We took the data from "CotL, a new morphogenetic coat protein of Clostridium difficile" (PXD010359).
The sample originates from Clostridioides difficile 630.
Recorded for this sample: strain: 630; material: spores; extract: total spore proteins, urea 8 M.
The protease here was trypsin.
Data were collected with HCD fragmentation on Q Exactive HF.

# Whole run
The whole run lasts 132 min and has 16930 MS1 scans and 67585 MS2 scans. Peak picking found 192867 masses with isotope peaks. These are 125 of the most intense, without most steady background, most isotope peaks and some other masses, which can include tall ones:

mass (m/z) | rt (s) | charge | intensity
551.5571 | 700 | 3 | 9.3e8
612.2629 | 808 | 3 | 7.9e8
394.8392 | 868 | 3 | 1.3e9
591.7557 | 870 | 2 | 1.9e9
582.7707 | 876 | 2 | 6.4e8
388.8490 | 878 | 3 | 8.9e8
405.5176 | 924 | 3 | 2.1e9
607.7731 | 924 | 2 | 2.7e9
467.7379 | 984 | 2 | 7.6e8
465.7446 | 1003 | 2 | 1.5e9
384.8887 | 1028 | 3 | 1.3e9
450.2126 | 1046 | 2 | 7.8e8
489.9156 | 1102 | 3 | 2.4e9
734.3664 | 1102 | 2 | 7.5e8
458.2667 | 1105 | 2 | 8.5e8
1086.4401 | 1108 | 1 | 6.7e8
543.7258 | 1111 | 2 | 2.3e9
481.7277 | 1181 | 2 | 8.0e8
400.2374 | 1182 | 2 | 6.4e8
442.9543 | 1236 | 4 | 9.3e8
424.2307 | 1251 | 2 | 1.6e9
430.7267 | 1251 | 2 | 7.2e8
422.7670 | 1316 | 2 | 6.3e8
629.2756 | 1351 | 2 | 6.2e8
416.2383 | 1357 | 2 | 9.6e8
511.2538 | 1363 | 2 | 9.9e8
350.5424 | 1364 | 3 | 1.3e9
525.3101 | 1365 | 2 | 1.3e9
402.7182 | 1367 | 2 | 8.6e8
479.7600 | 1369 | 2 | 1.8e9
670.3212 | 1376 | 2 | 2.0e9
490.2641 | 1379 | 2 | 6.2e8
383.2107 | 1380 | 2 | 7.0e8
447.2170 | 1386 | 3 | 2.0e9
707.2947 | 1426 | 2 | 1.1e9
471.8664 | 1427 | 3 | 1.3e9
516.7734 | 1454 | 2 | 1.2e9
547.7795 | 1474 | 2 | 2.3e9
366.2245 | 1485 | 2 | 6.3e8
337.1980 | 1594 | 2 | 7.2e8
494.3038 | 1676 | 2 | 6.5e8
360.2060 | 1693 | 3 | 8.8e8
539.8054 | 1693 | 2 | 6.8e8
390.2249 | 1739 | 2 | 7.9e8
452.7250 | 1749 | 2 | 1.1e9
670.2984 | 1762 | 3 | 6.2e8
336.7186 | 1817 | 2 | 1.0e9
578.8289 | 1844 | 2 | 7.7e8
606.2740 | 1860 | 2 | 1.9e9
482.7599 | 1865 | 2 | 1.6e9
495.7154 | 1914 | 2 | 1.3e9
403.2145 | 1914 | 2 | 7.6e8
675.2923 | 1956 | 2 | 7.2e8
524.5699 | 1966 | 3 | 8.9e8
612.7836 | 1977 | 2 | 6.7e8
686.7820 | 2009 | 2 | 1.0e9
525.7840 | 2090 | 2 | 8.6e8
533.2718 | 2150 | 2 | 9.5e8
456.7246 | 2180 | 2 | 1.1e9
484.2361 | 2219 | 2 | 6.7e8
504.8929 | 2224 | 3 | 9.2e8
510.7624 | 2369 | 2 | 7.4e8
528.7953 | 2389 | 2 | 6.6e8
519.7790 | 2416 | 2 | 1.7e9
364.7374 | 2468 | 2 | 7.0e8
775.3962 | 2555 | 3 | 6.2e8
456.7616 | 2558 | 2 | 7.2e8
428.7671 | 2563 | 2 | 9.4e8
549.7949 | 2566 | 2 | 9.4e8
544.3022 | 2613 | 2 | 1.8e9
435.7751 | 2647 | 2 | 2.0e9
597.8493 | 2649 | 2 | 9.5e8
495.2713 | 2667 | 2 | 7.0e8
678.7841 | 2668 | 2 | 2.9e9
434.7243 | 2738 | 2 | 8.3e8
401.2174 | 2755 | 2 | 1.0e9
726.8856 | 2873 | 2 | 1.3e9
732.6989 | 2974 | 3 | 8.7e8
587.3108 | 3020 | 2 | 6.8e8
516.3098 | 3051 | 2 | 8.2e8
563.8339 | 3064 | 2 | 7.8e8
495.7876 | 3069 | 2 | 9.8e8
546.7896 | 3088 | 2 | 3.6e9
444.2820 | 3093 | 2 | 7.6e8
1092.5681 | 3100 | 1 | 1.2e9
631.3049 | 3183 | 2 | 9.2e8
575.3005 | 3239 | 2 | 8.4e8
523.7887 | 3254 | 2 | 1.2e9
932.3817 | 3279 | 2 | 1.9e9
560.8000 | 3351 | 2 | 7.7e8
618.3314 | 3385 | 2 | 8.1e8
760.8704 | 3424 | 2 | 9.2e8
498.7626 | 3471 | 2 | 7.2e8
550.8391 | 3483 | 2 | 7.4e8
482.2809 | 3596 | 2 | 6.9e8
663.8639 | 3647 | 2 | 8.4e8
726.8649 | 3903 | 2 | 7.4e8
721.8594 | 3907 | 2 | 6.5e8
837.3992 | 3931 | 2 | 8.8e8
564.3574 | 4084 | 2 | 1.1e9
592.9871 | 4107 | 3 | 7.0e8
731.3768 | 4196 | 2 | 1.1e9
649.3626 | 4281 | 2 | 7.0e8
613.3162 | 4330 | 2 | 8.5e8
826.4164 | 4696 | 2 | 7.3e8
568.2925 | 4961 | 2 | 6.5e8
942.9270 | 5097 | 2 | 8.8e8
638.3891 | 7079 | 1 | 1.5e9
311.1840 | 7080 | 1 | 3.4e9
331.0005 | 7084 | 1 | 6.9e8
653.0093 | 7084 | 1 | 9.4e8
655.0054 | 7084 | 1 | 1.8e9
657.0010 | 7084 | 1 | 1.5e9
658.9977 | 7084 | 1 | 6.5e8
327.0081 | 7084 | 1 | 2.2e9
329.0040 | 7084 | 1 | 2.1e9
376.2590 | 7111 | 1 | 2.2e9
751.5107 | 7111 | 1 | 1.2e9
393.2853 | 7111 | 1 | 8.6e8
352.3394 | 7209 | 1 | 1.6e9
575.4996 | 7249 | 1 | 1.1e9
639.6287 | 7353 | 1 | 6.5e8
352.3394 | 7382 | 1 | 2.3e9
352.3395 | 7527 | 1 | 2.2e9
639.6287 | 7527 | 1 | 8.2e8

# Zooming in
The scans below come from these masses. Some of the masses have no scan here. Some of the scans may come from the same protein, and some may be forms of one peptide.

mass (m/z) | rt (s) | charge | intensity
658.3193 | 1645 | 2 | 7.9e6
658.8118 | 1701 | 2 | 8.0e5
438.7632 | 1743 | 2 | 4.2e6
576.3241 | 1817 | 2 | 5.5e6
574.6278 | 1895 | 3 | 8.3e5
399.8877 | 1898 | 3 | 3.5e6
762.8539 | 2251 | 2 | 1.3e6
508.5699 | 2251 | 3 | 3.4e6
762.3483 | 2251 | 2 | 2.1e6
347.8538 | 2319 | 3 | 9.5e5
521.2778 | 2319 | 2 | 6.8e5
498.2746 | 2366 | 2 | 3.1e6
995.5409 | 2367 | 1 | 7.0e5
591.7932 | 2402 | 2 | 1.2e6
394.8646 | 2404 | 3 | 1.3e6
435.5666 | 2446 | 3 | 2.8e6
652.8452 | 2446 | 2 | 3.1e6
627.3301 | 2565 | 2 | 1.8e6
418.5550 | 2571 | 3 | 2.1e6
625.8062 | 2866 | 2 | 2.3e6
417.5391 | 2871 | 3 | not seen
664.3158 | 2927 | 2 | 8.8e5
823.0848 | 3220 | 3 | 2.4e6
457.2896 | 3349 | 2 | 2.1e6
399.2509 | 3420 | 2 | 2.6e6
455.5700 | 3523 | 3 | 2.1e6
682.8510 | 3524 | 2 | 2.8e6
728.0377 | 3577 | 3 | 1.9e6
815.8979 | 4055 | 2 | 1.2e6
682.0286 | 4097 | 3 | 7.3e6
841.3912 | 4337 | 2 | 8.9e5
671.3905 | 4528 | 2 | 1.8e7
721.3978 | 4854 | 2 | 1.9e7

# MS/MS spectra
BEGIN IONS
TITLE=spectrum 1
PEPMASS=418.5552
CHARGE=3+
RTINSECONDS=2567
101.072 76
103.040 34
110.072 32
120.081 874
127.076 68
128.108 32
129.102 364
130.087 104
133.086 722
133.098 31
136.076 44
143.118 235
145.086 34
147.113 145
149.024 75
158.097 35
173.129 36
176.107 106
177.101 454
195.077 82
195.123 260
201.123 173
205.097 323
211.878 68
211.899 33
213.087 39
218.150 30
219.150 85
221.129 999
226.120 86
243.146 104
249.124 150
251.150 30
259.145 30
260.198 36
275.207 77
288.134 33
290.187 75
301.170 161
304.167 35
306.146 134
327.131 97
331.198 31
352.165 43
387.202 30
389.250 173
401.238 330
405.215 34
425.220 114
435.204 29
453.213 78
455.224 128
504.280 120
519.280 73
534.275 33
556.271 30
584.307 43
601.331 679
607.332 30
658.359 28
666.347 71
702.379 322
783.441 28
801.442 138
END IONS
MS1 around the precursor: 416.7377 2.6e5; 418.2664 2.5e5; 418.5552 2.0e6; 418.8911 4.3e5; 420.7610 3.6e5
Fragment annotation:
imm. F: 120.081
y_1-H2O+: 129.102
y_1-NH3+: 130.087
y_1+: 147.113
internal-VT-CO: 173.129
internal-FG-CO: 177.101
internal-VT: 201.123
internal-FG: 205.097
internal-PD: 213.087
a_2+: 221.129
internal-NK: 243.146
b_2+: 249.124
y_2+: 275.207
b_3-H2O+: 288.134
y_5++: 301.170
internal-GFV: 304.167
b_3+: 306.146
internal-PDN: 327.131
internal-FGF: 352.165
y_3+: 389.250
internal-GFVT: 405.215
a_4+: 425.220
b_4-H2O+: 435.204
b_4+: 453.213
internal-PDNK: 455.224
y_4+: 504.280
b_5-H2O+: 534.275
y_5-NH3+: 584.307
y_5+: 601.331
y_6+: 702.379
y_7-H2O+: 783.441
y_7+: 801.442
Top candidate: TFGFVTPDNKK
How sure: firm

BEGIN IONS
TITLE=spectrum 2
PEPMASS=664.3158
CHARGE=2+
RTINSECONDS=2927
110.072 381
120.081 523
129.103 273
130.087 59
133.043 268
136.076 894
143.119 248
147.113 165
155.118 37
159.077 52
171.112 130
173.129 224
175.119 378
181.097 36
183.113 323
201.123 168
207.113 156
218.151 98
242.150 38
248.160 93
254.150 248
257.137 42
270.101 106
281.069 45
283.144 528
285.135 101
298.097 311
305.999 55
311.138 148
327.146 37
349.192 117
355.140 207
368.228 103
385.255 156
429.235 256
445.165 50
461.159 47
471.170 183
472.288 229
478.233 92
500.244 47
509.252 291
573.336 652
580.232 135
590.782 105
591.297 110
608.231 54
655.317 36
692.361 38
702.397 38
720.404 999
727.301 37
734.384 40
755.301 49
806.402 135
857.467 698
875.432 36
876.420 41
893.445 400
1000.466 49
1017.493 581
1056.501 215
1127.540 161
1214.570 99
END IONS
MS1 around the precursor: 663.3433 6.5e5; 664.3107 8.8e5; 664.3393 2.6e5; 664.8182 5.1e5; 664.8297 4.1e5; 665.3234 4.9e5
Fragment annotation:
imm. H: 110.072
imm. F: 120.081
imm. C(cam): 133.043
imm. Y: 136.076
y_1+: 175.119
internal-HF-CO: 257.137
internal-C(cam)H-CO: 270.101
a_2+: 283.144
internal-HF: 285.135
internal-C(cam)H: 298.097
b_2+: 311.138
y_3-NH3+: 368.228
y_3+: 385.255
y_7++: 429.235
internal-C(cam)HF: 445.165
internal-YC(cam)H: 461.159
b_3+: 471.170
y_4+: 472.288
y_8-H2O++: 500.244
y_8++: 509.252
y_5+: 573.336
a_4+: 580.232
y_9++: 590.782
b_4+: 608.231
p-H2O++: 655.317
y_6-H2O+: 702.397
y_6+: 720.404
a_5+: 727.301
b_5+: 755.301
y_7+: 857.467
y_8-NH3+: 1000.466
y_8+: 1017.493
Top candidate: FYC(cam)HFTSPIR
How sure: firm

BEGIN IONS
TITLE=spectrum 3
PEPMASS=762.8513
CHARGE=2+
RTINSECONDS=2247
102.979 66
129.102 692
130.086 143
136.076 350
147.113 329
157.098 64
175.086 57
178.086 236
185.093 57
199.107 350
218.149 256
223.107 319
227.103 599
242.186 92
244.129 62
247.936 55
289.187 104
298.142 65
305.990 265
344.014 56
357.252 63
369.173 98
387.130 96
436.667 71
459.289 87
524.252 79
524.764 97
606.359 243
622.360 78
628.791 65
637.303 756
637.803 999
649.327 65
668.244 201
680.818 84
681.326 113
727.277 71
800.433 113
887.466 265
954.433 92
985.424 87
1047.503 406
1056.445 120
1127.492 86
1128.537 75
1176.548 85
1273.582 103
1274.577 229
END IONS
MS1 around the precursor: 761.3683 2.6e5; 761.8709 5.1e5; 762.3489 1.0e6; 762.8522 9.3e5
Fragment annotation:
y_1-H2O+: 129.102
y_1-NH3+: 130.086
imm. Y: 136.076
y_1+: 147.113
internal-SP-CO: 157.098
internal-SP: 185.093
internal-PE-CO: 199.107
y_2+: 218.149
a_2+: 223.107
internal-PE: 227.103
y_3+: 289.187
internal-PEC(cam): 387.130
y_5+: 459.289
y_10++: 524.252
y_6+: 606.359
y_12-NH3++: 628.791
y_12++: 637.303
y_12++ isotope: 637.803
internal-PEC(cam)SGH: 668.244
y_13++: 680.818
y_13++ isotope: 681.326
y_8+: 800.433
y_9+: 887.466
y_10+: 1047.503
y_11+: 1176.548
y_12+: 1273.582
y_12+ isotope: 1274.577
Top candidate: YSPEC(cam)SGHFGLAAK via the M+1 peak
How sure: firm

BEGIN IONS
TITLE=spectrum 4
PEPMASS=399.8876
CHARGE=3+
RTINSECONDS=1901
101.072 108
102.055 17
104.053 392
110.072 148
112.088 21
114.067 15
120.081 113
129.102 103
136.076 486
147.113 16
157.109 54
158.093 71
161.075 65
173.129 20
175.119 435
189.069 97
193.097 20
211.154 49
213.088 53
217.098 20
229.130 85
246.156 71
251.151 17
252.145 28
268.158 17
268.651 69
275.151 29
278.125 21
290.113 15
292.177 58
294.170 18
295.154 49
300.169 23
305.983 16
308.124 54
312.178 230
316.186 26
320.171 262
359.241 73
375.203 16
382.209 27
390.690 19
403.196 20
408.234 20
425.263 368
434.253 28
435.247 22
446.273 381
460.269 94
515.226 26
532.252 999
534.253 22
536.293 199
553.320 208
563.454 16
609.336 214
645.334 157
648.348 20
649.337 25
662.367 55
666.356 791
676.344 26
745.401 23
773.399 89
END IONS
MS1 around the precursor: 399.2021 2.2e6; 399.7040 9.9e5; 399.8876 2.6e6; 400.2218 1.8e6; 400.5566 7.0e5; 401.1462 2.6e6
Fragment annotation:
imm. Q: 101.072
imm. H: 110.072
imm. R-NH3: 112.088
imm. Y: 136.076
y_1-H2O+: 157.109
y_1-NH3+: 158.093
y_1+: 175.119
internal-PD: 213.088
internal-IH: 251.151
y_4-NH3++: 268.651
a_2+: 292.177
y_2-H2O+: 294.170
y_2-NH3+: 295.154
y_2+: 312.178
b_2+: 320.171
y_3-NH3+: 408.234
y_3+: 425.263
b_4-NH3+: 515.226
b_4+: 532.252
y_4-NH3+: 536.293
y_4+: 553.320
b_5+: 645.334
a_6+: 745.401
b_6+: 773.399
Top candidate: RYPDLQIHR
How sure: firm

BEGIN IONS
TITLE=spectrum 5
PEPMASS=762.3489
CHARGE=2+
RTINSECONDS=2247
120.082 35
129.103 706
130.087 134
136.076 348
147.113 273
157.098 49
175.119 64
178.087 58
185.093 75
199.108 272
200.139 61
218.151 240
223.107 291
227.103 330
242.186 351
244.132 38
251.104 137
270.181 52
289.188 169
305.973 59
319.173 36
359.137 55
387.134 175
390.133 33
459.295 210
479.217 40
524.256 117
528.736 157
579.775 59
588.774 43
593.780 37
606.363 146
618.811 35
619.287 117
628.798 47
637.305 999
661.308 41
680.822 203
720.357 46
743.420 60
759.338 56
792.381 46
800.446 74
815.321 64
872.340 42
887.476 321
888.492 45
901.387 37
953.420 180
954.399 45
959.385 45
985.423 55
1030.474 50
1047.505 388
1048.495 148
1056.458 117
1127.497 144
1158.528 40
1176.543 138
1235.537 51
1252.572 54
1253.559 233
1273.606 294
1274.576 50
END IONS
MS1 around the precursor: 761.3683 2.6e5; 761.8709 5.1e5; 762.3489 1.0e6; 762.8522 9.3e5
Fragment annotation:
imm. F: 120.082
y_1-H2O+: 129.103
y_1-NH3+: 130.087
imm. Y: 136.076
y_1+: 147.113
internal-SP-CO: 157.098
internal-SP: 185.093
internal-PE-CO: 199.108
y_2-H2O+: 200.139
y_2+: 218.151
a_2+: 223.107
internal-PE: 227.103
b_2+: 251.104
y_3+: 289.188
internal-PEC(cam): 387.134
y_5+: 459.295
y_10++: 524.256
y_11-H2O++: 579.775
y_11++: 588.774
y_6+: 606.363
y_12-NH3++: 628.798
y_12++: 637.305
y_13++: 680.822
y_7+: 743.420
y_8+: 800.446
y_9+: 887.476
y_10-NH3+: 1030.474
y_10+: 1047.505
y_11-H2O+: 1158.528
y_11+: 1176.543
y_12+: 1273.606
Top candidate: YSPEC(cam)SGHFGLAAK
How sure: firm

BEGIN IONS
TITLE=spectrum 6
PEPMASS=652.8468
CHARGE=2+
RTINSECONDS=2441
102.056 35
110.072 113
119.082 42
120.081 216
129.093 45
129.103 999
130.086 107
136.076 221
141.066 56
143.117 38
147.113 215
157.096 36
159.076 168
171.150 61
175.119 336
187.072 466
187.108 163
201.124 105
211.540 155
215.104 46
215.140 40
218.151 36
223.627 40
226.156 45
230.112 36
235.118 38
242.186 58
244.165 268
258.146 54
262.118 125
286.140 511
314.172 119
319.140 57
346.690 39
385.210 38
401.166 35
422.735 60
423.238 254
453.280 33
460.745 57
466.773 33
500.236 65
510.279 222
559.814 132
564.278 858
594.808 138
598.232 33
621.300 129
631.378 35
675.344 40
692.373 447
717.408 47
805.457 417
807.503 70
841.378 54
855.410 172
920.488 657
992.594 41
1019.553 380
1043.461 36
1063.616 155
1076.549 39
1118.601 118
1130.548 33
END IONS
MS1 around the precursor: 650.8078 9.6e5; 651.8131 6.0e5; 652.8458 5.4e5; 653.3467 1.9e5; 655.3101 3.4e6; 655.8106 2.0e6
Fragment annotation:
imm. E: 102.056
imm. Y: 136.076
a_2+: 159.076
y_1+: 175.119
b_2+: 187.072
internal-VD-CO: 187.108
internal-VD: 215.104
internal-KP: 226.156
internal-IK: 242.186
a_3+: 258.146
b_3+: 286.140
internal-VVD: 314.172
y_5++: 346.690
b_4+: 385.210
y_7++: 460.745
b_5+: 500.236
y_8++: 510.279
y_9++: 559.814
y_4+: 564.278
y_5-NH3+: 675.344
y_5+: 692.373
y_6+: 805.457
y_7+: 920.488
y_8+: 1019.553
Top candidate: GEVVDIKPYER
How sure: firm

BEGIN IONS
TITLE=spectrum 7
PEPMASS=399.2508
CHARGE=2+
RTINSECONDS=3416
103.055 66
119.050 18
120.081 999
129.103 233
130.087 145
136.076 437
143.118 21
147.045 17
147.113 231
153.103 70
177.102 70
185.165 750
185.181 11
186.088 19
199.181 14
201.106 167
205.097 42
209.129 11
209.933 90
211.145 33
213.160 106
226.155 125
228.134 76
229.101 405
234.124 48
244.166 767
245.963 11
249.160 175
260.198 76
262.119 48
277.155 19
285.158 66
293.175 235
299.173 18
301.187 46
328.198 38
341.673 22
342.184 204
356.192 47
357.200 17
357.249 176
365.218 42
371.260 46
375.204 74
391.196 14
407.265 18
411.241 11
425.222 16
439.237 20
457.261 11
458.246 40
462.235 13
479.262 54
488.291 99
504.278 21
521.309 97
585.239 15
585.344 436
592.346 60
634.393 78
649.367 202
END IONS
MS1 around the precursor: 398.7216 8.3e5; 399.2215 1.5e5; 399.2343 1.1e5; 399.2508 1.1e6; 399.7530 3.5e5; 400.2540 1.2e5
Fragment annotation:
y_1-H2O+: 129.103
y_1-NH3+: 130.087
y_1+: 147.113
a_2+: 185.165
b_2+: 213.160
y_2-H2O+: 226.155
y_2+: 244.166
y_5++: 293.175
internal-IPM: 342.184
y_3+: 357.249
internal-PMLP: 439.237
y_4+: 488.291
y_5+: 585.344
Top candidate: VIPMLPK
How sure: good
Apparently also in the isolation window: FGLNAFK, 2+, precursor 398.72. Ions: b_2+ 205.097, y_3+ 365.218, y_4+ 479.262, y_5+ 592.346, y_6+ 649.367

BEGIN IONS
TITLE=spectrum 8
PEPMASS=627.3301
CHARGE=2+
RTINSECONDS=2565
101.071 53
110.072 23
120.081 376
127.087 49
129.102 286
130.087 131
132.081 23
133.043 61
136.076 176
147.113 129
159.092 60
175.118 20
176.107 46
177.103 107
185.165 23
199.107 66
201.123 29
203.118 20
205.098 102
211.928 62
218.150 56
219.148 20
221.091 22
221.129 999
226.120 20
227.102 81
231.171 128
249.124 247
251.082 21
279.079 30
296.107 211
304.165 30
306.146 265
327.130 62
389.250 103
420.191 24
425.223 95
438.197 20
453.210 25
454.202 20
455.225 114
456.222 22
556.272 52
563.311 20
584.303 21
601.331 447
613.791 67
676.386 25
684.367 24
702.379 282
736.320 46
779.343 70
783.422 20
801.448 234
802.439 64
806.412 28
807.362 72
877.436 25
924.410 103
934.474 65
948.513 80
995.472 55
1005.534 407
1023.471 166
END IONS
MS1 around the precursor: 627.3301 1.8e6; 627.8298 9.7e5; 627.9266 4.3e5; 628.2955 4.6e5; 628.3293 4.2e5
Same neutral mass as scan 1, at another charge and at about the same time. Shared peaks include that scan's b_2+, b_3+, b_4+, y_1+, y_3+, y_5+, y_6+ and y_7+.
Fragment annotation:
imm. F: 120.081
y_1-H2O+: 129.102
y_1-NH3+: 130.087
y_1+: 147.113
internal-FG-CO: 177.103
internal-TP: 199.107
internal-VT: 201.123
internal-FG: 205.098
a_2+: 221.129
b_2+: 249.124
internal-GFV: 304.165
b_3+: 306.146
internal-PDN: 327.130
y_3+: 389.250
b_4+: 453.210
internal-PDNK: 455.225
y_5-NH3+: 584.303
y_5+: 601.331
y_6-H2O+: 684.367
y_6+: 702.379
y_7+: 801.448
y_8+: 948.513
y_9+: 1005.534
Top candidate: TFGFVTPDNKK
How sure: firm

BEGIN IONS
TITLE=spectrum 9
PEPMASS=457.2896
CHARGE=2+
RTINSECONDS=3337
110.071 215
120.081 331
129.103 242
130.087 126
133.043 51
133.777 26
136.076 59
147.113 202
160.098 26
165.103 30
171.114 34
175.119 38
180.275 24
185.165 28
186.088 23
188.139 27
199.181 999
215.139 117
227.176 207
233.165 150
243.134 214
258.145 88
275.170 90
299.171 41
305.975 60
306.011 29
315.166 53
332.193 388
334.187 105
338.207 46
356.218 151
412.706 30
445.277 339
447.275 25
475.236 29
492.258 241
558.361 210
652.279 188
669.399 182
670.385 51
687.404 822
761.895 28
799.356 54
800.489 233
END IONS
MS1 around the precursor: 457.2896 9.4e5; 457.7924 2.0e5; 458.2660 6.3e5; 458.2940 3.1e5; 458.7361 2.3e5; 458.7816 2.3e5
Fragment annotation:
y_1-H2O+: 129.103
y_1-NH3+: 130.087
y_1+: 147.113
internal-LG: 171.114
internal-GQ: 186.088
a_2+: 199.181
internal-IE-CO: 215.139
b_2+: 227.176
internal-IE: 243.134
y_2-NH3+: 258.145
y_2+: 275.170
internal-LGQ: 299.171
y_3-NH3+: 315.166
y_3+: 332.193
b_3-H2O+: 338.207
b_3+: 356.218
y_4+: 445.277
y_5+: 558.361
y_6-H2O+: 669.399
y_6+: 687.404
y_7+: 800.489
Top candidate: IIEILGQK
How sure: firm

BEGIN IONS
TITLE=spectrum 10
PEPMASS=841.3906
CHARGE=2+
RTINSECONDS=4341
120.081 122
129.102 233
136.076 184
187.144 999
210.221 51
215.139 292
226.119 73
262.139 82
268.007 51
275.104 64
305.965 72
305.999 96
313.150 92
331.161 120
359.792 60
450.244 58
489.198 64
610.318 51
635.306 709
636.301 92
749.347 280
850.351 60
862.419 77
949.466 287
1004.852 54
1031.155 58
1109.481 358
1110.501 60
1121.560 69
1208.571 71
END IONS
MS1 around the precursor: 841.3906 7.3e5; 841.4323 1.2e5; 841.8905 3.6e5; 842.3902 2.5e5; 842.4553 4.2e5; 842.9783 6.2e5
Fragment annotation:
imm. F: 120.081
y_1-H2O+: 129.102
a_2+: 187.144
b_2+: 215.139
y_2+: 262.139
internal-PFED: 489.198
y_5+: 635.306
y_6+: 749.347
y_7+: 862.419
y_8+: 949.466
y_9+: 1109.481
y_10+: 1208.571
Top candidate: TLSN(deam)GVC(cam)SLNPFEDK
How sure: good

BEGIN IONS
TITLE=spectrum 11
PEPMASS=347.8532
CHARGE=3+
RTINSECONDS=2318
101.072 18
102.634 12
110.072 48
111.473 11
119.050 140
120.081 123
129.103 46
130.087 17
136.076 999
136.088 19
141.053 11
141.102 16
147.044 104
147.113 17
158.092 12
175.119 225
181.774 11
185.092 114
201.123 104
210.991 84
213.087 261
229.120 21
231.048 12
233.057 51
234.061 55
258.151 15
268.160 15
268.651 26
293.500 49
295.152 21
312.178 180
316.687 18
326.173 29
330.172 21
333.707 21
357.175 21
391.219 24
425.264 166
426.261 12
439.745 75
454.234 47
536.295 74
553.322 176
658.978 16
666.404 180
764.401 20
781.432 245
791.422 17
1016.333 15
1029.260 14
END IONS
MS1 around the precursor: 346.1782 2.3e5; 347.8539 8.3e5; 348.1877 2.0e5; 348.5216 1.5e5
Relative to scan 4, this peptide measures about 156.10 Da lighter. Shared peaks include scan 4's y_1+, y_2+, y_3+ and y_4+.
Fragment annotation:
imm. Q: 101.072
imm. H: 110.072
imm. Y: 136.076
y_1-NH3+: 158.092
y_1+: 175.119
internal-PD-CO: 185.092
internal-DL-CO: 201.123
internal-PD: 213.087
internal-DL: 229.120
y_4-NH3++: 268.651
y_7+++: 293.500
y_2-NH3+: 295.152
y_2+: 312.178
internal-PDL: 326.173
y_5++: 333.707
internal-DLQ: 357.175
y_6++: 391.219
y_3+: 425.264
y_7++: 439.745
internal-PDLQ: 454.234
y_4-NH3+: 536.295
y_4+: 553.322
y_5+: 666.404
y_6-NH3+: 764.401
y_6+: 781.432
Top candidate: YPDLQIHR
How sure: firm

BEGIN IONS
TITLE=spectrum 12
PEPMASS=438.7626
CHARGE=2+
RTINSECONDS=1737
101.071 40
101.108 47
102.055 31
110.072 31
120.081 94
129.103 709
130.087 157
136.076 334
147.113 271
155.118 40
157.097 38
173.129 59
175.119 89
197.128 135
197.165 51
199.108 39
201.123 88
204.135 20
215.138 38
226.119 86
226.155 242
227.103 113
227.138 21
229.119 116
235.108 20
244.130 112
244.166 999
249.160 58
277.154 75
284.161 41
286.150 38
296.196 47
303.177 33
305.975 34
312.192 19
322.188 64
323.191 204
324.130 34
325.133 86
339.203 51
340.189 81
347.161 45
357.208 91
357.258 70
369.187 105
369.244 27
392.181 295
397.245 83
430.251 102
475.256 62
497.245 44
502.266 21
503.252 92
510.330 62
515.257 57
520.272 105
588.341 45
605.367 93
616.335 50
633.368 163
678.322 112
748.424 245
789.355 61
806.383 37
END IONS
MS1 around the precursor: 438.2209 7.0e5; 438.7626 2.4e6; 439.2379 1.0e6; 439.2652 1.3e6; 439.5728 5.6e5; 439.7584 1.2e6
Fragment annotation:
a_1+: 101.108
y_1-H2O+: 129.103
y_1-NH3+: 130.087
imm. Y: 136.076
y_1+: 147.113
internal-DI-CO: 201.123
b_2-H2O+: 226.119
y_2-H2O+: 226.155
b_2-NH3+: 227.103
y_2-NH3+: 227.138
internal-DI: 229.119
b_2+: 244.130
y_2+: 244.166
internal-IY-CO: 249.160
internal-IY: 277.154
b_3-H2O+: 339.203
b_3-NH3+: 340.189
b_3+: 357.208
internal-DIY: 392.181
p-NH3++: 430.251
b_4-H2O+: 502.266
b_4-NH3+: 503.252
b_4+: 520.272
a_5+: 605.367
b_5-NH3+: 616.335
b_5+: 633.368
y_6+: 748.424
Top candidate: KDIYIPK
How sure: fair
Alternative assignments: KDIYLPK (speculative)

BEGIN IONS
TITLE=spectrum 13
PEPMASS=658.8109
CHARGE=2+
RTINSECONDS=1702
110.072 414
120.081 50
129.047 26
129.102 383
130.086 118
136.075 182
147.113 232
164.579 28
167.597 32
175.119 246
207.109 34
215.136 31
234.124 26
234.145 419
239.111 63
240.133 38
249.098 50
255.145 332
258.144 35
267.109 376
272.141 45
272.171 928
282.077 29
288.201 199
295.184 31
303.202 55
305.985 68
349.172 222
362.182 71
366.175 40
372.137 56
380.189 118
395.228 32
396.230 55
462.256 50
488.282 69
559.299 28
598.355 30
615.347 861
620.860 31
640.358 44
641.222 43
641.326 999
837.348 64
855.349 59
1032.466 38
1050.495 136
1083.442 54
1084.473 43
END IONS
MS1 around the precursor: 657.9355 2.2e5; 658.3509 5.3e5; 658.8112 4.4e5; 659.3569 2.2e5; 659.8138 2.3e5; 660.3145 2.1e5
Fragment annotation:
imm. H: 110.072
y_1-H2O+: 129.102
y_1-NH3+: 130.086
y_1+: 147.113
y_2+: 234.145
a_2+: 239.111
b_2-H2O+: 249.098
b_2+: 267.109
y_3+: 349.172
b_3-H2O+: 362.182
b_3+: 380.189
y_4+: 462.256
b_7-H2O+: 837.348
y_9+: 1050.495
Top candidate: HEIC(cam)ESVIN(deam)SK
How sure: firm

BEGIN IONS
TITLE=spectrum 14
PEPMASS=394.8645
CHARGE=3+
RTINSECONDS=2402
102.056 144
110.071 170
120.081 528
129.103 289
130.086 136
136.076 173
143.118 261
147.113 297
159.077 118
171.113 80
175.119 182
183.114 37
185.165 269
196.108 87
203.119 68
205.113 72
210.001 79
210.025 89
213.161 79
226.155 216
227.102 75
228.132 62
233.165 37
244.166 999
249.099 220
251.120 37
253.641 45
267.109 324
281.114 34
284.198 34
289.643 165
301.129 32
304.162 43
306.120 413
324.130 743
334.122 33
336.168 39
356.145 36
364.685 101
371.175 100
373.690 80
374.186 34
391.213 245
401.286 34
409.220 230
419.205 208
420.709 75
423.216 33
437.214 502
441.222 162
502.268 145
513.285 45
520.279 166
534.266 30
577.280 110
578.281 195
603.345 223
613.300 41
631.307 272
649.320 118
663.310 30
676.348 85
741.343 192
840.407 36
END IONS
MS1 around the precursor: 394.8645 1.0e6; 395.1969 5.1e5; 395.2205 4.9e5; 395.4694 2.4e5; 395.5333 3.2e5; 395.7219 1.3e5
Fragment annotation:
a_1+: 102.056
imm. H: 110.071
imm. F: 120.081
y_1-H2O+: 129.103
y_1-NH3+: 130.086
internal-GL-CO: 143.118
y_1+: 147.113
internal-GL: 171.113
y_2-H2O+: 226.155
internal-PE: 227.102
y_2+: 244.166
b_2-H2O+: 249.099
b_2+: 267.109
b_3-H2O+: 306.120
b_3+: 324.130
internal-PEE: 356.145
y_6-H2O++: 364.685
y_6++: 373.690
a_4+: 409.220
b_4-H2O+: 419.205
b_4+: 437.214
y_4-H2O+: 502.268
y_4+: 520.279
b_5+: 534.266
y_5-H2O+: 631.307
y_5+: 649.320
b_6+: 663.310
Top candidate: EHGLPEEFPK
How sure: firm

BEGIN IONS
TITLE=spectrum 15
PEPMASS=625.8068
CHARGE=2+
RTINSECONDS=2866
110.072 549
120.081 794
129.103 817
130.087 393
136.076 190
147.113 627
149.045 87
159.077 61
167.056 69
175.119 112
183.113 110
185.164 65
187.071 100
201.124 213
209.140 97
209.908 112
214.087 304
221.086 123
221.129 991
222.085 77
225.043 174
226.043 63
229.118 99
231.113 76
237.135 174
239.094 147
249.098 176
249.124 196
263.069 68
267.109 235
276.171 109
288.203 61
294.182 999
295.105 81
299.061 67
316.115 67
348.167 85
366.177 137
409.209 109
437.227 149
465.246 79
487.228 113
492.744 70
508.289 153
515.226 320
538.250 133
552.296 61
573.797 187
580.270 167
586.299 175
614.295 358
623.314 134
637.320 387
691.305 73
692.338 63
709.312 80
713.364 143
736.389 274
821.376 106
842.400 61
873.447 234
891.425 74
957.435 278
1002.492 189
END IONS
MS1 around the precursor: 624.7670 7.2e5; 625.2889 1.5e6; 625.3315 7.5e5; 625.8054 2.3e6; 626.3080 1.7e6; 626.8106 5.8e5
Fragment annotation:
imm. H: 110.072
imm. F: 120.081
y_1-H2O+: 129.103
y_1-NH3+: 130.087
y_1+: 147.113
internal-VE-CO: 201.124
internal-HV-CO: 209.140
a_2+: 221.129
internal-VE: 229.118
b_2-H2O+: 231.113
internal-HV: 237.135
internal-EH-H2O: 249.098
b_2+: 249.124
internal-EH: 267.109
y_2-H2O+: 276.171
y_2+: 294.182
internal-EHV-H2O: 348.167
internal-EHV: 366.177
y_3+: 409.209
y_7++: 437.227
internal-EHVV: 465.246
a_4+: 487.228
y_8-H2O++: 492.744
b_4+: 515.226
y_4+: 538.250
a_5+: 586.299
b_5+: 614.295
y_5+: 637.320
b_6+: 713.364
y_6+: 736.389
b_7+: 842.400
y_7+: 873.447
b_8+: 957.435
y_8+: 1002.492
Top candidate: TFEHVVEDFK
How sure: firm

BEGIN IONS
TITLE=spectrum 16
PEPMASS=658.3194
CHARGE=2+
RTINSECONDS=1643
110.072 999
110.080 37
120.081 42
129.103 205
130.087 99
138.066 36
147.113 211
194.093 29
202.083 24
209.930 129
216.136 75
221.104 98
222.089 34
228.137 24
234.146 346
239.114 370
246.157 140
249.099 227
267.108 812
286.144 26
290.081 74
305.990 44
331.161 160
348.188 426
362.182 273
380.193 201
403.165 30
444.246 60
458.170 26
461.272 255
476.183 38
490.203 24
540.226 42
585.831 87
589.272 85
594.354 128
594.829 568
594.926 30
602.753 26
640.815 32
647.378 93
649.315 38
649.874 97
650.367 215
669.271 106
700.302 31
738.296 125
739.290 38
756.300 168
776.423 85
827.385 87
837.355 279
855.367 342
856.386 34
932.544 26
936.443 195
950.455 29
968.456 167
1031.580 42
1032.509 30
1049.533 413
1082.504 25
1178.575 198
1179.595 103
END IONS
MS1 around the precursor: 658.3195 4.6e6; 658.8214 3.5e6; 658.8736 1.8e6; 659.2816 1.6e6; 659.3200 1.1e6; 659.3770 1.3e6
Compared with scan 13, the neutral mass is about 0.98 Da lighter. Recurring here: scan 13's b_2+, b_3+, y_1+ and y_2+. Moved by the same mass: that scan's y_3+ to 348.188, y_4+ to 461.272, y_9+ to 1049.533.
Fragment annotation:
imm. H: 110.072
y_1-H2O+: 129.103
y_1-NH3+: 130.087
y_1+: 147.113
internal-NS: 202.083
y_2-H2O+: 216.136
internal-IN: 228.137
y_2+: 234.146
a_2+: 239.114
b_2-H2O+: 249.099
b_2+: 267.108
internal-C(cam)E: 290.081
y_3-NH3+: 331.161
y_3+: 348.188
b_3-H2O+: 362.182
b_3+: 380.193
internal-EIC(cam): 403.165
y_4-NH3+: 444.246
y_4+: 461.272
internal-C(cam)ESV: 476.183
b_4+: 540.226
y_6+: 647.378
p-H2O++: 649.315
b_5+: 669.271
b_6-H2O+: 738.296
b_6+: 756.300
y_7+: 776.423
b_7-H2O+: 837.355
b_7+: 855.367
y_8+: 936.443
b_8-H2O+: 950.455
b_8+: 968.456
y_9-NH3+: 1032.509
y_9+: 1049.533
b_9+: 1082.504
y_10+: 1178.575
Top candidate: HEIC(cam)ESVINSK
How sure: firm

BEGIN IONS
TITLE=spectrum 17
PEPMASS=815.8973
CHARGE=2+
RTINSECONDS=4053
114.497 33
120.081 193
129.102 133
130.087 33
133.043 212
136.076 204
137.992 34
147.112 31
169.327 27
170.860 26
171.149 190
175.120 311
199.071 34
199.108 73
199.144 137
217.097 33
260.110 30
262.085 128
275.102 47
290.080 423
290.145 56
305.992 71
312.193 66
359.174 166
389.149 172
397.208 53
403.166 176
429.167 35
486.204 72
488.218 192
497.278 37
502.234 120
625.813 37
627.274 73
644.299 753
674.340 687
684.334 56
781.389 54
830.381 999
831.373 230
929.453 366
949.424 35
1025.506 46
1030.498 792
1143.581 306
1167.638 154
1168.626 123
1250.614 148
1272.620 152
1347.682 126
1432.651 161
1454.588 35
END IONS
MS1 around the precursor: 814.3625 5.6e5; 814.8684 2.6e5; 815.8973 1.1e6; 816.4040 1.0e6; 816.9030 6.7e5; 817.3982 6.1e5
Fragment annotation:
imm. C(cam): 133.043
a_2+: 171.149
y_1+: 175.120
b_2+: 199.144
internal-C(cam)E-CO: 262.085
internal-C(cam)E: 290.080
y_2+: 290.145
b_3+: 359.174
internal-VC(cam)E: 389.149
internal-C(cam)EI: 403.166
b_4+: 488.218
internal-VC(cam)EI: 502.234
y_5-NH3+: 627.274
y_5+: 644.299
b_6-H2O+: 684.334
y_6+: 830.381
y_7+: 929.453
y_8+: 1030.498
y_9+: 1143.581
y_10+: 1272.620
y_11+: 1432.651
Top candidate: VVC(cam)EITVWPQEDR
How sure: firm

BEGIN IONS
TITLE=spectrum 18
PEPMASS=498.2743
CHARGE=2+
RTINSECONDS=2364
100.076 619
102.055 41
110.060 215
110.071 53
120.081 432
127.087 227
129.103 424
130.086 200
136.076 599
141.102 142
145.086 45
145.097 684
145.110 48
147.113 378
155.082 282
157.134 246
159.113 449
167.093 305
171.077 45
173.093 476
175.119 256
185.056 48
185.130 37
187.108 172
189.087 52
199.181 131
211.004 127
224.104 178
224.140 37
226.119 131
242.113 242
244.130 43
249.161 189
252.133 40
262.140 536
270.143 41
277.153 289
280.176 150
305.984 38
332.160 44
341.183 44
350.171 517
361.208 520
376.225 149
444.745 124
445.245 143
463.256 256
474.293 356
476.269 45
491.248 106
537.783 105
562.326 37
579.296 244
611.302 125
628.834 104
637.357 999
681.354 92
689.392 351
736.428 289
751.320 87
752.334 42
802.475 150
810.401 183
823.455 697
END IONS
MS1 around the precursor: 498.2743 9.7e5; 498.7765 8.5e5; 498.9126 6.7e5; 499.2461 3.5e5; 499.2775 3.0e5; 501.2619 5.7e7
Fragment annotation:
y_1-H2O+: 129.103
y_1-NH3+: 130.086
imm. Y: 136.076
a_2+: 145.097
y_1+: 147.113
b_2-H2O+: 155.082
internal-SV-CO: 159.113
internal-TS-H2O: 171.077
b_2+: 173.093
internal-SV: 187.108
internal-TS: 189.087
b_3-H2O+: 242.113
y_2-H2O+: 244.130
internal-YL-CO: 249.161
y_2+: 262.140
internal-YL: 277.153
internal-SVY-H2O: 332.160
b_4-H2O+: 341.183
internal-SVY: 350.171
y_3+: 361.208
internal-VYL: 376.225
internal-SVYL: 463.256
y_4+: 474.293
internal-YLVD: 491.248
y_5+: 637.357
y_6+: 736.428
y_7+: 823.455
Top candidate: ATSVYLVDK
How sure: firm

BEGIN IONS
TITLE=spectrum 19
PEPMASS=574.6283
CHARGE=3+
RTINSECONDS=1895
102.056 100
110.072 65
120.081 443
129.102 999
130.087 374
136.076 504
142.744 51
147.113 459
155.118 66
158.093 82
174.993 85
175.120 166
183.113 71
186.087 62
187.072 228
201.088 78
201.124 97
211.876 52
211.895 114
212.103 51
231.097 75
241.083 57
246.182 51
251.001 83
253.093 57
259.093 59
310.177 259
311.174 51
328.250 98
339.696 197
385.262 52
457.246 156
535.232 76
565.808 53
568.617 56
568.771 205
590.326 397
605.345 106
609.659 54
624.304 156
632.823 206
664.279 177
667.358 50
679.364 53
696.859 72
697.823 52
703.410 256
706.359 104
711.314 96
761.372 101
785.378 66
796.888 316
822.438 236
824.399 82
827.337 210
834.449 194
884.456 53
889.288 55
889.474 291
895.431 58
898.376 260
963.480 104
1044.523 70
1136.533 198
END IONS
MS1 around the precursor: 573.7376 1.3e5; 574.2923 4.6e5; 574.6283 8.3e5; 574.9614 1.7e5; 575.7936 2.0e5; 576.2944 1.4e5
Fragment annotation:
imm. E: 102.056
imm. H: 110.072
imm. F: 120.081
y_1-H2O+: 129.102
y_1-NH3+: 130.087
imm. Y: 136.076
y_1+: 147.113
b_2-NH3+: 183.113
y_2+: 310.177
b_3-H2O+: 311.174
y_3+: 457.246
p-NH3+++: 568.617
b_11-NH3++: 624.304
b_11++: 632.823
y_11++: 696.859
b_12++: 706.359
y_12++: 761.372
y_13++: 796.888
Top candidate: KAELAERDVHDFYK via the M+1 peak
How sure: good

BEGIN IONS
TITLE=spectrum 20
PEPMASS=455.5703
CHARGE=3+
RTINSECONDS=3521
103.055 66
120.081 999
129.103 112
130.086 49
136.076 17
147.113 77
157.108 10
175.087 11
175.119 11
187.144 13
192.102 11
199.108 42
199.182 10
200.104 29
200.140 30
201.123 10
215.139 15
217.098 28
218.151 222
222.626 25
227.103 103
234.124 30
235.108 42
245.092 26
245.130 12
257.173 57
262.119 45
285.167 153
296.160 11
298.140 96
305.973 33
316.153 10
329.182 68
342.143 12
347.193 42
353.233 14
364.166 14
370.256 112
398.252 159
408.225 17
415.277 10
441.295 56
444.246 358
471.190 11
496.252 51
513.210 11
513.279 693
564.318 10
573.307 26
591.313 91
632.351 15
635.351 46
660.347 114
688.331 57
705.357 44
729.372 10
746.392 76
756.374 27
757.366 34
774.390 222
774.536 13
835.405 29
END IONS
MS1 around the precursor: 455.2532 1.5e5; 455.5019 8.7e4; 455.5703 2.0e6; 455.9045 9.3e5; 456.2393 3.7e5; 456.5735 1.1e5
Fragment annotation:
imm. F: 120.081
y_1-H2O+: 129.103
y_1-NH3+: 130.086
y_1+: 147.113
internal-PE-CO: 199.108
y_2-H2O+: 200.140
y_2-NH3+: 201.123
y_2+: 218.151
y_4++: 222.626
internal-PE: 227.103
internal-FN-CO: 234.124
internal-FP: 245.130
a_3+: 257.173
internal-FN: 262.119
b_3+: 285.167
y_5++: 296.160
internal-PEA: 298.140
y_3-H2O+: 329.182
y_3+: 347.193
a_4+: 370.256
b_4+: 398.252
y_4+: 444.246
b_5-NH3+: 496.252
b_5+: 513.279
y_5-H2O+: 573.307
y_5+: 591.313
a_6+: 632.351
b_6+: 660.347
y_6-NH3+: 688.331
y_6+: 705.357
a_7+: 746.392
b_7-H2O+: 756.374
b_7-NH3+: 757.366
b_7+: 774.390
y_7-NH3+: 835.405
Top candidate: RGAIDFNFPEAK
How sure: firm

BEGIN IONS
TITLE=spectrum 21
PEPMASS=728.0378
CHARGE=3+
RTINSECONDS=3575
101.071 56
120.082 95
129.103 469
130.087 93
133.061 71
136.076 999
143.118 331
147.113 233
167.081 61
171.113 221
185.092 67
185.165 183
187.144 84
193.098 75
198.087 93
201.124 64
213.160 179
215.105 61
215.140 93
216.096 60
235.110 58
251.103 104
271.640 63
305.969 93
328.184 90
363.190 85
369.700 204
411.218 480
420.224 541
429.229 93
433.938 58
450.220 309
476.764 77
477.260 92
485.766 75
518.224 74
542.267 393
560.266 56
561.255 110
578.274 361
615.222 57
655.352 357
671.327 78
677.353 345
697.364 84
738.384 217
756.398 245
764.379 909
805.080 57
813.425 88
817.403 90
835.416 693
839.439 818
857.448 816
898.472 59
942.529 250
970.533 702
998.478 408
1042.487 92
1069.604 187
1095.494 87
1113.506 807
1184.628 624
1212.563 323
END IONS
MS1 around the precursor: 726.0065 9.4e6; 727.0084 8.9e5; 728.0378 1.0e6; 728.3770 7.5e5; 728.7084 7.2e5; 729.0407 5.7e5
Fragment annotation:
imm. Q: 101.071
y_1-H2O+: 129.103
y_1-NH3+: 130.087
imm. Y: 136.076
y_1+: 147.113
internal-IV-CO: 185.165
internal-LT-CO: 187.144
internal-QS-H2O: 198.087
internal-IV: 213.160
internal-VD: 215.105
internal-LT: 215.140
internal-QS: 216.096
internal-YA: 235.110
b_4++: 271.640
b_5++: 328.184
y_3+: 363.190
b_6-H2O++: 369.700
b_7-H2O++: 420.224
b_7++: 429.229
y_4+: 450.220
b_8-H2O++: 476.764
b_8-NH3++: 477.260
b_8++: 485.766
b_4+: 542.267
y_5-H2O+: 560.266
y_5-NH3+: 561.255
y_5+: 578.274
b_5+: 655.352
y_6+: 677.353
b_6-H2O+: 738.384
b_6+: 756.398
y_7+: 764.379
y_8-H2O+: 817.403
y_8+: 835.416
b_7-H2O+: 839.439
b_7+: 857.448
b_8+: 970.533
y_9+: 998.478
b_9+: 1069.604
y_10-H2O+: 1095.494
y_10+: 1113.506
b_10+: 1184.628
y_11+: 1212.563
Top candidate: RQEQLTTIVDYASVQSSEK
How sure: firm

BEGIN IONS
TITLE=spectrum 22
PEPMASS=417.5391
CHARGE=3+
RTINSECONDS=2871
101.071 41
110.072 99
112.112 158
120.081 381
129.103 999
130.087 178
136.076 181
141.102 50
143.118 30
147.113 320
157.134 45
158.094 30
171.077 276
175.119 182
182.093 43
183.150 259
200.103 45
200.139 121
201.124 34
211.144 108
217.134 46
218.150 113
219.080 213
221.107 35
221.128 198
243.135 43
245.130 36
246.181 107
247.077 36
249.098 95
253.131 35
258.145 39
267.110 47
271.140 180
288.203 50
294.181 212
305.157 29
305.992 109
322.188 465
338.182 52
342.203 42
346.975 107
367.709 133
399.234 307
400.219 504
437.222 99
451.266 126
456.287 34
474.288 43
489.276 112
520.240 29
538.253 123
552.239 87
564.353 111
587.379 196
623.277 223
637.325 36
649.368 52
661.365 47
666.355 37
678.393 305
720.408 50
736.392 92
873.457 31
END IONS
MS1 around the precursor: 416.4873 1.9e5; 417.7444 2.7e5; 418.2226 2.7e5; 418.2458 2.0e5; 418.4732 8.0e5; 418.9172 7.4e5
The same neutral mass as scan 15, in a different charge state and at about the same time. Shared peaks include that scan's y_1+, y_2+, y_4+, y_5+, y_6+, y_7+ and y_7++.
Fragment annotation:
imm. H: 110.072
imm. F: 120.081
y_1-H2O+: 129.103
y_1-NH3+: 130.087
y_1+: 147.113
a_2+: 221.128
y_2+: 294.181
y_7++: 437.222
y_4-H2O+: 520.240
y_4+: 538.253
y_5+: 637.325
y_6+: 736.392
y_7+: 873.457
Top candidate: TFEHVVEDFK
How sure: firm

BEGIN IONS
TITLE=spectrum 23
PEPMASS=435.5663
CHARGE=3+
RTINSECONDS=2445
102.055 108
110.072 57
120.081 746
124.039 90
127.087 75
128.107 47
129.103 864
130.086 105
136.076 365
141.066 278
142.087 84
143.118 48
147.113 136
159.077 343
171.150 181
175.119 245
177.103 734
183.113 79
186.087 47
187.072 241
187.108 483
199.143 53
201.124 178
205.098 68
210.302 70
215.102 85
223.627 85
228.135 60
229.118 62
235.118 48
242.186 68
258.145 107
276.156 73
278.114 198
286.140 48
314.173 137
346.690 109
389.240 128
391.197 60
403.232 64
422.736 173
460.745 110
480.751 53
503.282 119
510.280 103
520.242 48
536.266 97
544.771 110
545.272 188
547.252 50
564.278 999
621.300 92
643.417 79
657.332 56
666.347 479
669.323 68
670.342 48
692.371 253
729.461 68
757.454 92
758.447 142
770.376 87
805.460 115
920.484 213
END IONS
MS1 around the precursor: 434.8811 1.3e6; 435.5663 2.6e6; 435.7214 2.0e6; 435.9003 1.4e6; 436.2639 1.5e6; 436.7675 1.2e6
The same neutral mass as scan 6, at another charge and at about the same time. The peaks in common include that scan's y_1+, y_4+, y_5+, y_5++, y_6+, y_7+, y_7++ and y_8++.
Fragment annotation:
imm. E: 102.055
imm. Y: 136.076
a_2+: 159.077
y_1+: 175.119
b_2+: 187.072
a_3+: 258.145
b_3+: 286.140
internal-VVD: 314.173
y_5++: 346.690
y_6++: 403.232
y_7++: 460.745
y_8++: 510.280
y_4-NH3+: 547.252
y_4+: 564.278
y_5+: 692.371
y_6+: 805.460
y_7+: 920.484
Top candidate: GEVVDIKPYER
How sure: firm

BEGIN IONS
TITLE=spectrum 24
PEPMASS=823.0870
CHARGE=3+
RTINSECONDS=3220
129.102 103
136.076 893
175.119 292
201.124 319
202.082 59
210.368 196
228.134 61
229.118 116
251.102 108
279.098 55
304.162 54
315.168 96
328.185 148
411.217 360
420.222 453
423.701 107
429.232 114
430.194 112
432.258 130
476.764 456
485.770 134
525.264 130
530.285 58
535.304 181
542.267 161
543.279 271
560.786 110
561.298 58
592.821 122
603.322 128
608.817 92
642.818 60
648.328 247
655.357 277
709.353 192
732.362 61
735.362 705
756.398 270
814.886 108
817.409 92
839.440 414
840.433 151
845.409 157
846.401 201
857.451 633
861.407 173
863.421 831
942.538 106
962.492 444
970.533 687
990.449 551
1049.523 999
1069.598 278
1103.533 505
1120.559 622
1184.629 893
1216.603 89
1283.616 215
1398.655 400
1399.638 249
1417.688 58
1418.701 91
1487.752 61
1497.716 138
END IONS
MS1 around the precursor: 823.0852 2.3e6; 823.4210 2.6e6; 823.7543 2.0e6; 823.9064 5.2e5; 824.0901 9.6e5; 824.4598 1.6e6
Relative to scan 21, this peptide measures about 285.15 Da heavier. Recurring here: scan 21's b_5++, b_6+, b_7+, b_7++, b_8+, b_8++, b_9+ and b_10+. Moved by the same mass: that scan's y_1+ to 432.258 (y_3+ here), y_3+ to 648.328 (y_5+ here), y_4+ to 735.362 (y_6+ here), y_5+ to 863.421 (y_7+ here), y_6+ to 962.492 (y_8+ here).
Fragment annotation:
imm. Y: 136.076
y_1+: 175.119
internal-VQ: 228.134
internal-DY-CO: 251.102
internal-DY: 279.098
y_2+: 304.162
internal-SVQ: 315.168
b_5++: 328.185
b_7-H2O++: 420.222
y_7-NH3++: 423.701
b_7++: 429.232
y_3+: 432.258
b_8-H2O++: 476.764
b_8++: 485.770
y_9++: 525.264
b_9++: 535.304
b_4+: 542.267
y_4-H2O+: 543.279
y_10++: 560.786
y_4+: 561.298
b_10++: 592.821
y_5+: 648.328
b_5+: 655.357
y_6+: 735.362
b_6+: 756.398
p-NH3+++: 817.409
b_7-H2O+: 839.440
b_7-NH3+: 840.433
y_7-H2O+: 845.409
y_7-NH3+: 846.401
b_7+: 857.451
y_7+: 863.421
a_8+: 942.538
y_8+: 962.492
b_8+: 970.533
y_9+: 1049.523
b_9+: 1069.598
y_10-NH3+: 1103.533
y_10+: 1120.559
b_10+: 1184.629
y_11+: 1283.616
y_12+: 1398.655
b_13-H2O+: 1487.752
y_13+: 1497.716
Top candidate: RQEQLTTIVDYASVQSSEKER
How sure: firm

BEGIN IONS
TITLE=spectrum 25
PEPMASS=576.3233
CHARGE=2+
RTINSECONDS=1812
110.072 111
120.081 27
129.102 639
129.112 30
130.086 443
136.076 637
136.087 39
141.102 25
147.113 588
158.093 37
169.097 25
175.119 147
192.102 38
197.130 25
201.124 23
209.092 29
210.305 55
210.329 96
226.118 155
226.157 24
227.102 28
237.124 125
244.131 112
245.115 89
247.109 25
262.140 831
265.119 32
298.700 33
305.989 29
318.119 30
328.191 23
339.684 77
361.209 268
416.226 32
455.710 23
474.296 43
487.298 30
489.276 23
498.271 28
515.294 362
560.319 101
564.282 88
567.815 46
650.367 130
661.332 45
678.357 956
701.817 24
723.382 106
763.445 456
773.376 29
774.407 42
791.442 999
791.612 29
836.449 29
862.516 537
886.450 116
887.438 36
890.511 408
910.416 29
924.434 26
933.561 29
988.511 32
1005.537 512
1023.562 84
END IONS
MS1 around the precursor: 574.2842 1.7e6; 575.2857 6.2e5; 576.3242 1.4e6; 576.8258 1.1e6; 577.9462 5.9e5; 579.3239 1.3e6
Relative to scan 18, this peptide measures about 156.10 Da heavier. Shared peaks include that scan's y_1+, y_2+, y_3+ and y_4+.
Fragment annotation:
y_1-H2O+: 129.102
a_1+: 129.112
y_1-NH3+: 130.086
imm. Y: 136.076
y_1+: 147.113
y_2-H2O+: 244.131
y_2-NH3+: 245.115
y_2+: 262.140
b_6++: 339.684
y_3+: 361.209
b_4+: 416.226
y_4+: 474.296
a_5+: 487.298
y_9++: 498.271
b_5+: 515.294
p-NH3++: 567.815
a_6+: 650.367
b_6-NH3+: 661.332
b_6+: 678.357
a_7+: 763.445
b_7+: 791.442
a_8+: 862.516
b_8+: 890.511
b_9-NH3+: 988.511
b_9+: 1005.537
Top candidate: RATSVYLVDK
How sure: firm

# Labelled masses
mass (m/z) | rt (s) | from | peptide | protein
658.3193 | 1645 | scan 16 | HEIC(cam)ESVINSK | rnr
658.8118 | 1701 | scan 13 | HEIC(cam)ESVIN(deam)SK | rnr
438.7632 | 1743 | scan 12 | KDIYIPK (I or L uncertain) | rnr
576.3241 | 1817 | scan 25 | RATSVYLVDK | rnr
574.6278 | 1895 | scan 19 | KAELAERDVHDFYK via the M+1 peak | rnr
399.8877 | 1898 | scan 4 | RYPDLQIHR | rnr
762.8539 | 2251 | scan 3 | YSPEC(cam)SGHFGLAAK via the M+1 peak | rnr
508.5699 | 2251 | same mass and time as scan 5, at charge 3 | YSPEC(cam)SGHFGLAAK | rnr
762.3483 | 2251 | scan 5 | YSPEC(cam)SGHFGLAAK | rnr
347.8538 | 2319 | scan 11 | YPDLQIHR | rnr
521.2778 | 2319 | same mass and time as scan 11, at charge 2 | YPDLQIHR | rnr
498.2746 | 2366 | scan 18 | ATSVYLVDK | rnr
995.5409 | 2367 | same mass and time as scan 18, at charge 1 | ATSVYLVDK | rnr
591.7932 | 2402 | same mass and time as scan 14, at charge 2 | EHGLPEEFPK | rnr
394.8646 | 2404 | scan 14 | EHGLPEEFPK | rnr
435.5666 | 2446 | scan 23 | GEVVDIKPYER | rnr
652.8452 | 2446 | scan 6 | GEVVDIKPYER | rnr
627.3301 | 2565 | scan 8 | TFGFVTPDNKK | rnr
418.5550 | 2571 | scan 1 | TFGFVTPDNKK | rnr
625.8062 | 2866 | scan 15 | TFEHVVEDFK | rnr
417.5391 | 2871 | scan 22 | TFEHVVEDFK | rnr
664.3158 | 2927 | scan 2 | FYC(cam)HFTSPIR | rnr
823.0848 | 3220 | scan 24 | RQEQLTTIVDYASVQSSEKER | rnr
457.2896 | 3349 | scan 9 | IIEILGQK | rnr
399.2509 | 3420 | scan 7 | VIPMLPK | rnr
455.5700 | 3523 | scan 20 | RGAIDFNFPEAK | rnr
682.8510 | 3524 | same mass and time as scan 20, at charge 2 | RGAIDFNFPEAK | rnr
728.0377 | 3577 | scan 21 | RQEQLTTIVDYASVQSSEK | rnr
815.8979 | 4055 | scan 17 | VVC(cam)EITVWPQEDR | rnr
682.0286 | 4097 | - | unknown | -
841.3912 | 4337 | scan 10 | TLSN(deam)GVC(cam)SLNPFEDK | rnr
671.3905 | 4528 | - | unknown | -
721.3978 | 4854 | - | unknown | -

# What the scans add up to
- Scans 1, 2, 3, 4, 5, 6, 7, 8, 9, 10, 11, 12, 13, 14, 15, 16, 17, 18, 19, 20, 21, 22, 23, 24 and 25: 20 peptides of Ribonuclease R (rnr, Q185A2). These scans cover residues 148-158, 161-167, 179-191, 197-204, 217-226, 306-337, 355-365, 387-396, 412-423, 430-440, 537-569 and 583-617 of its 711 residues.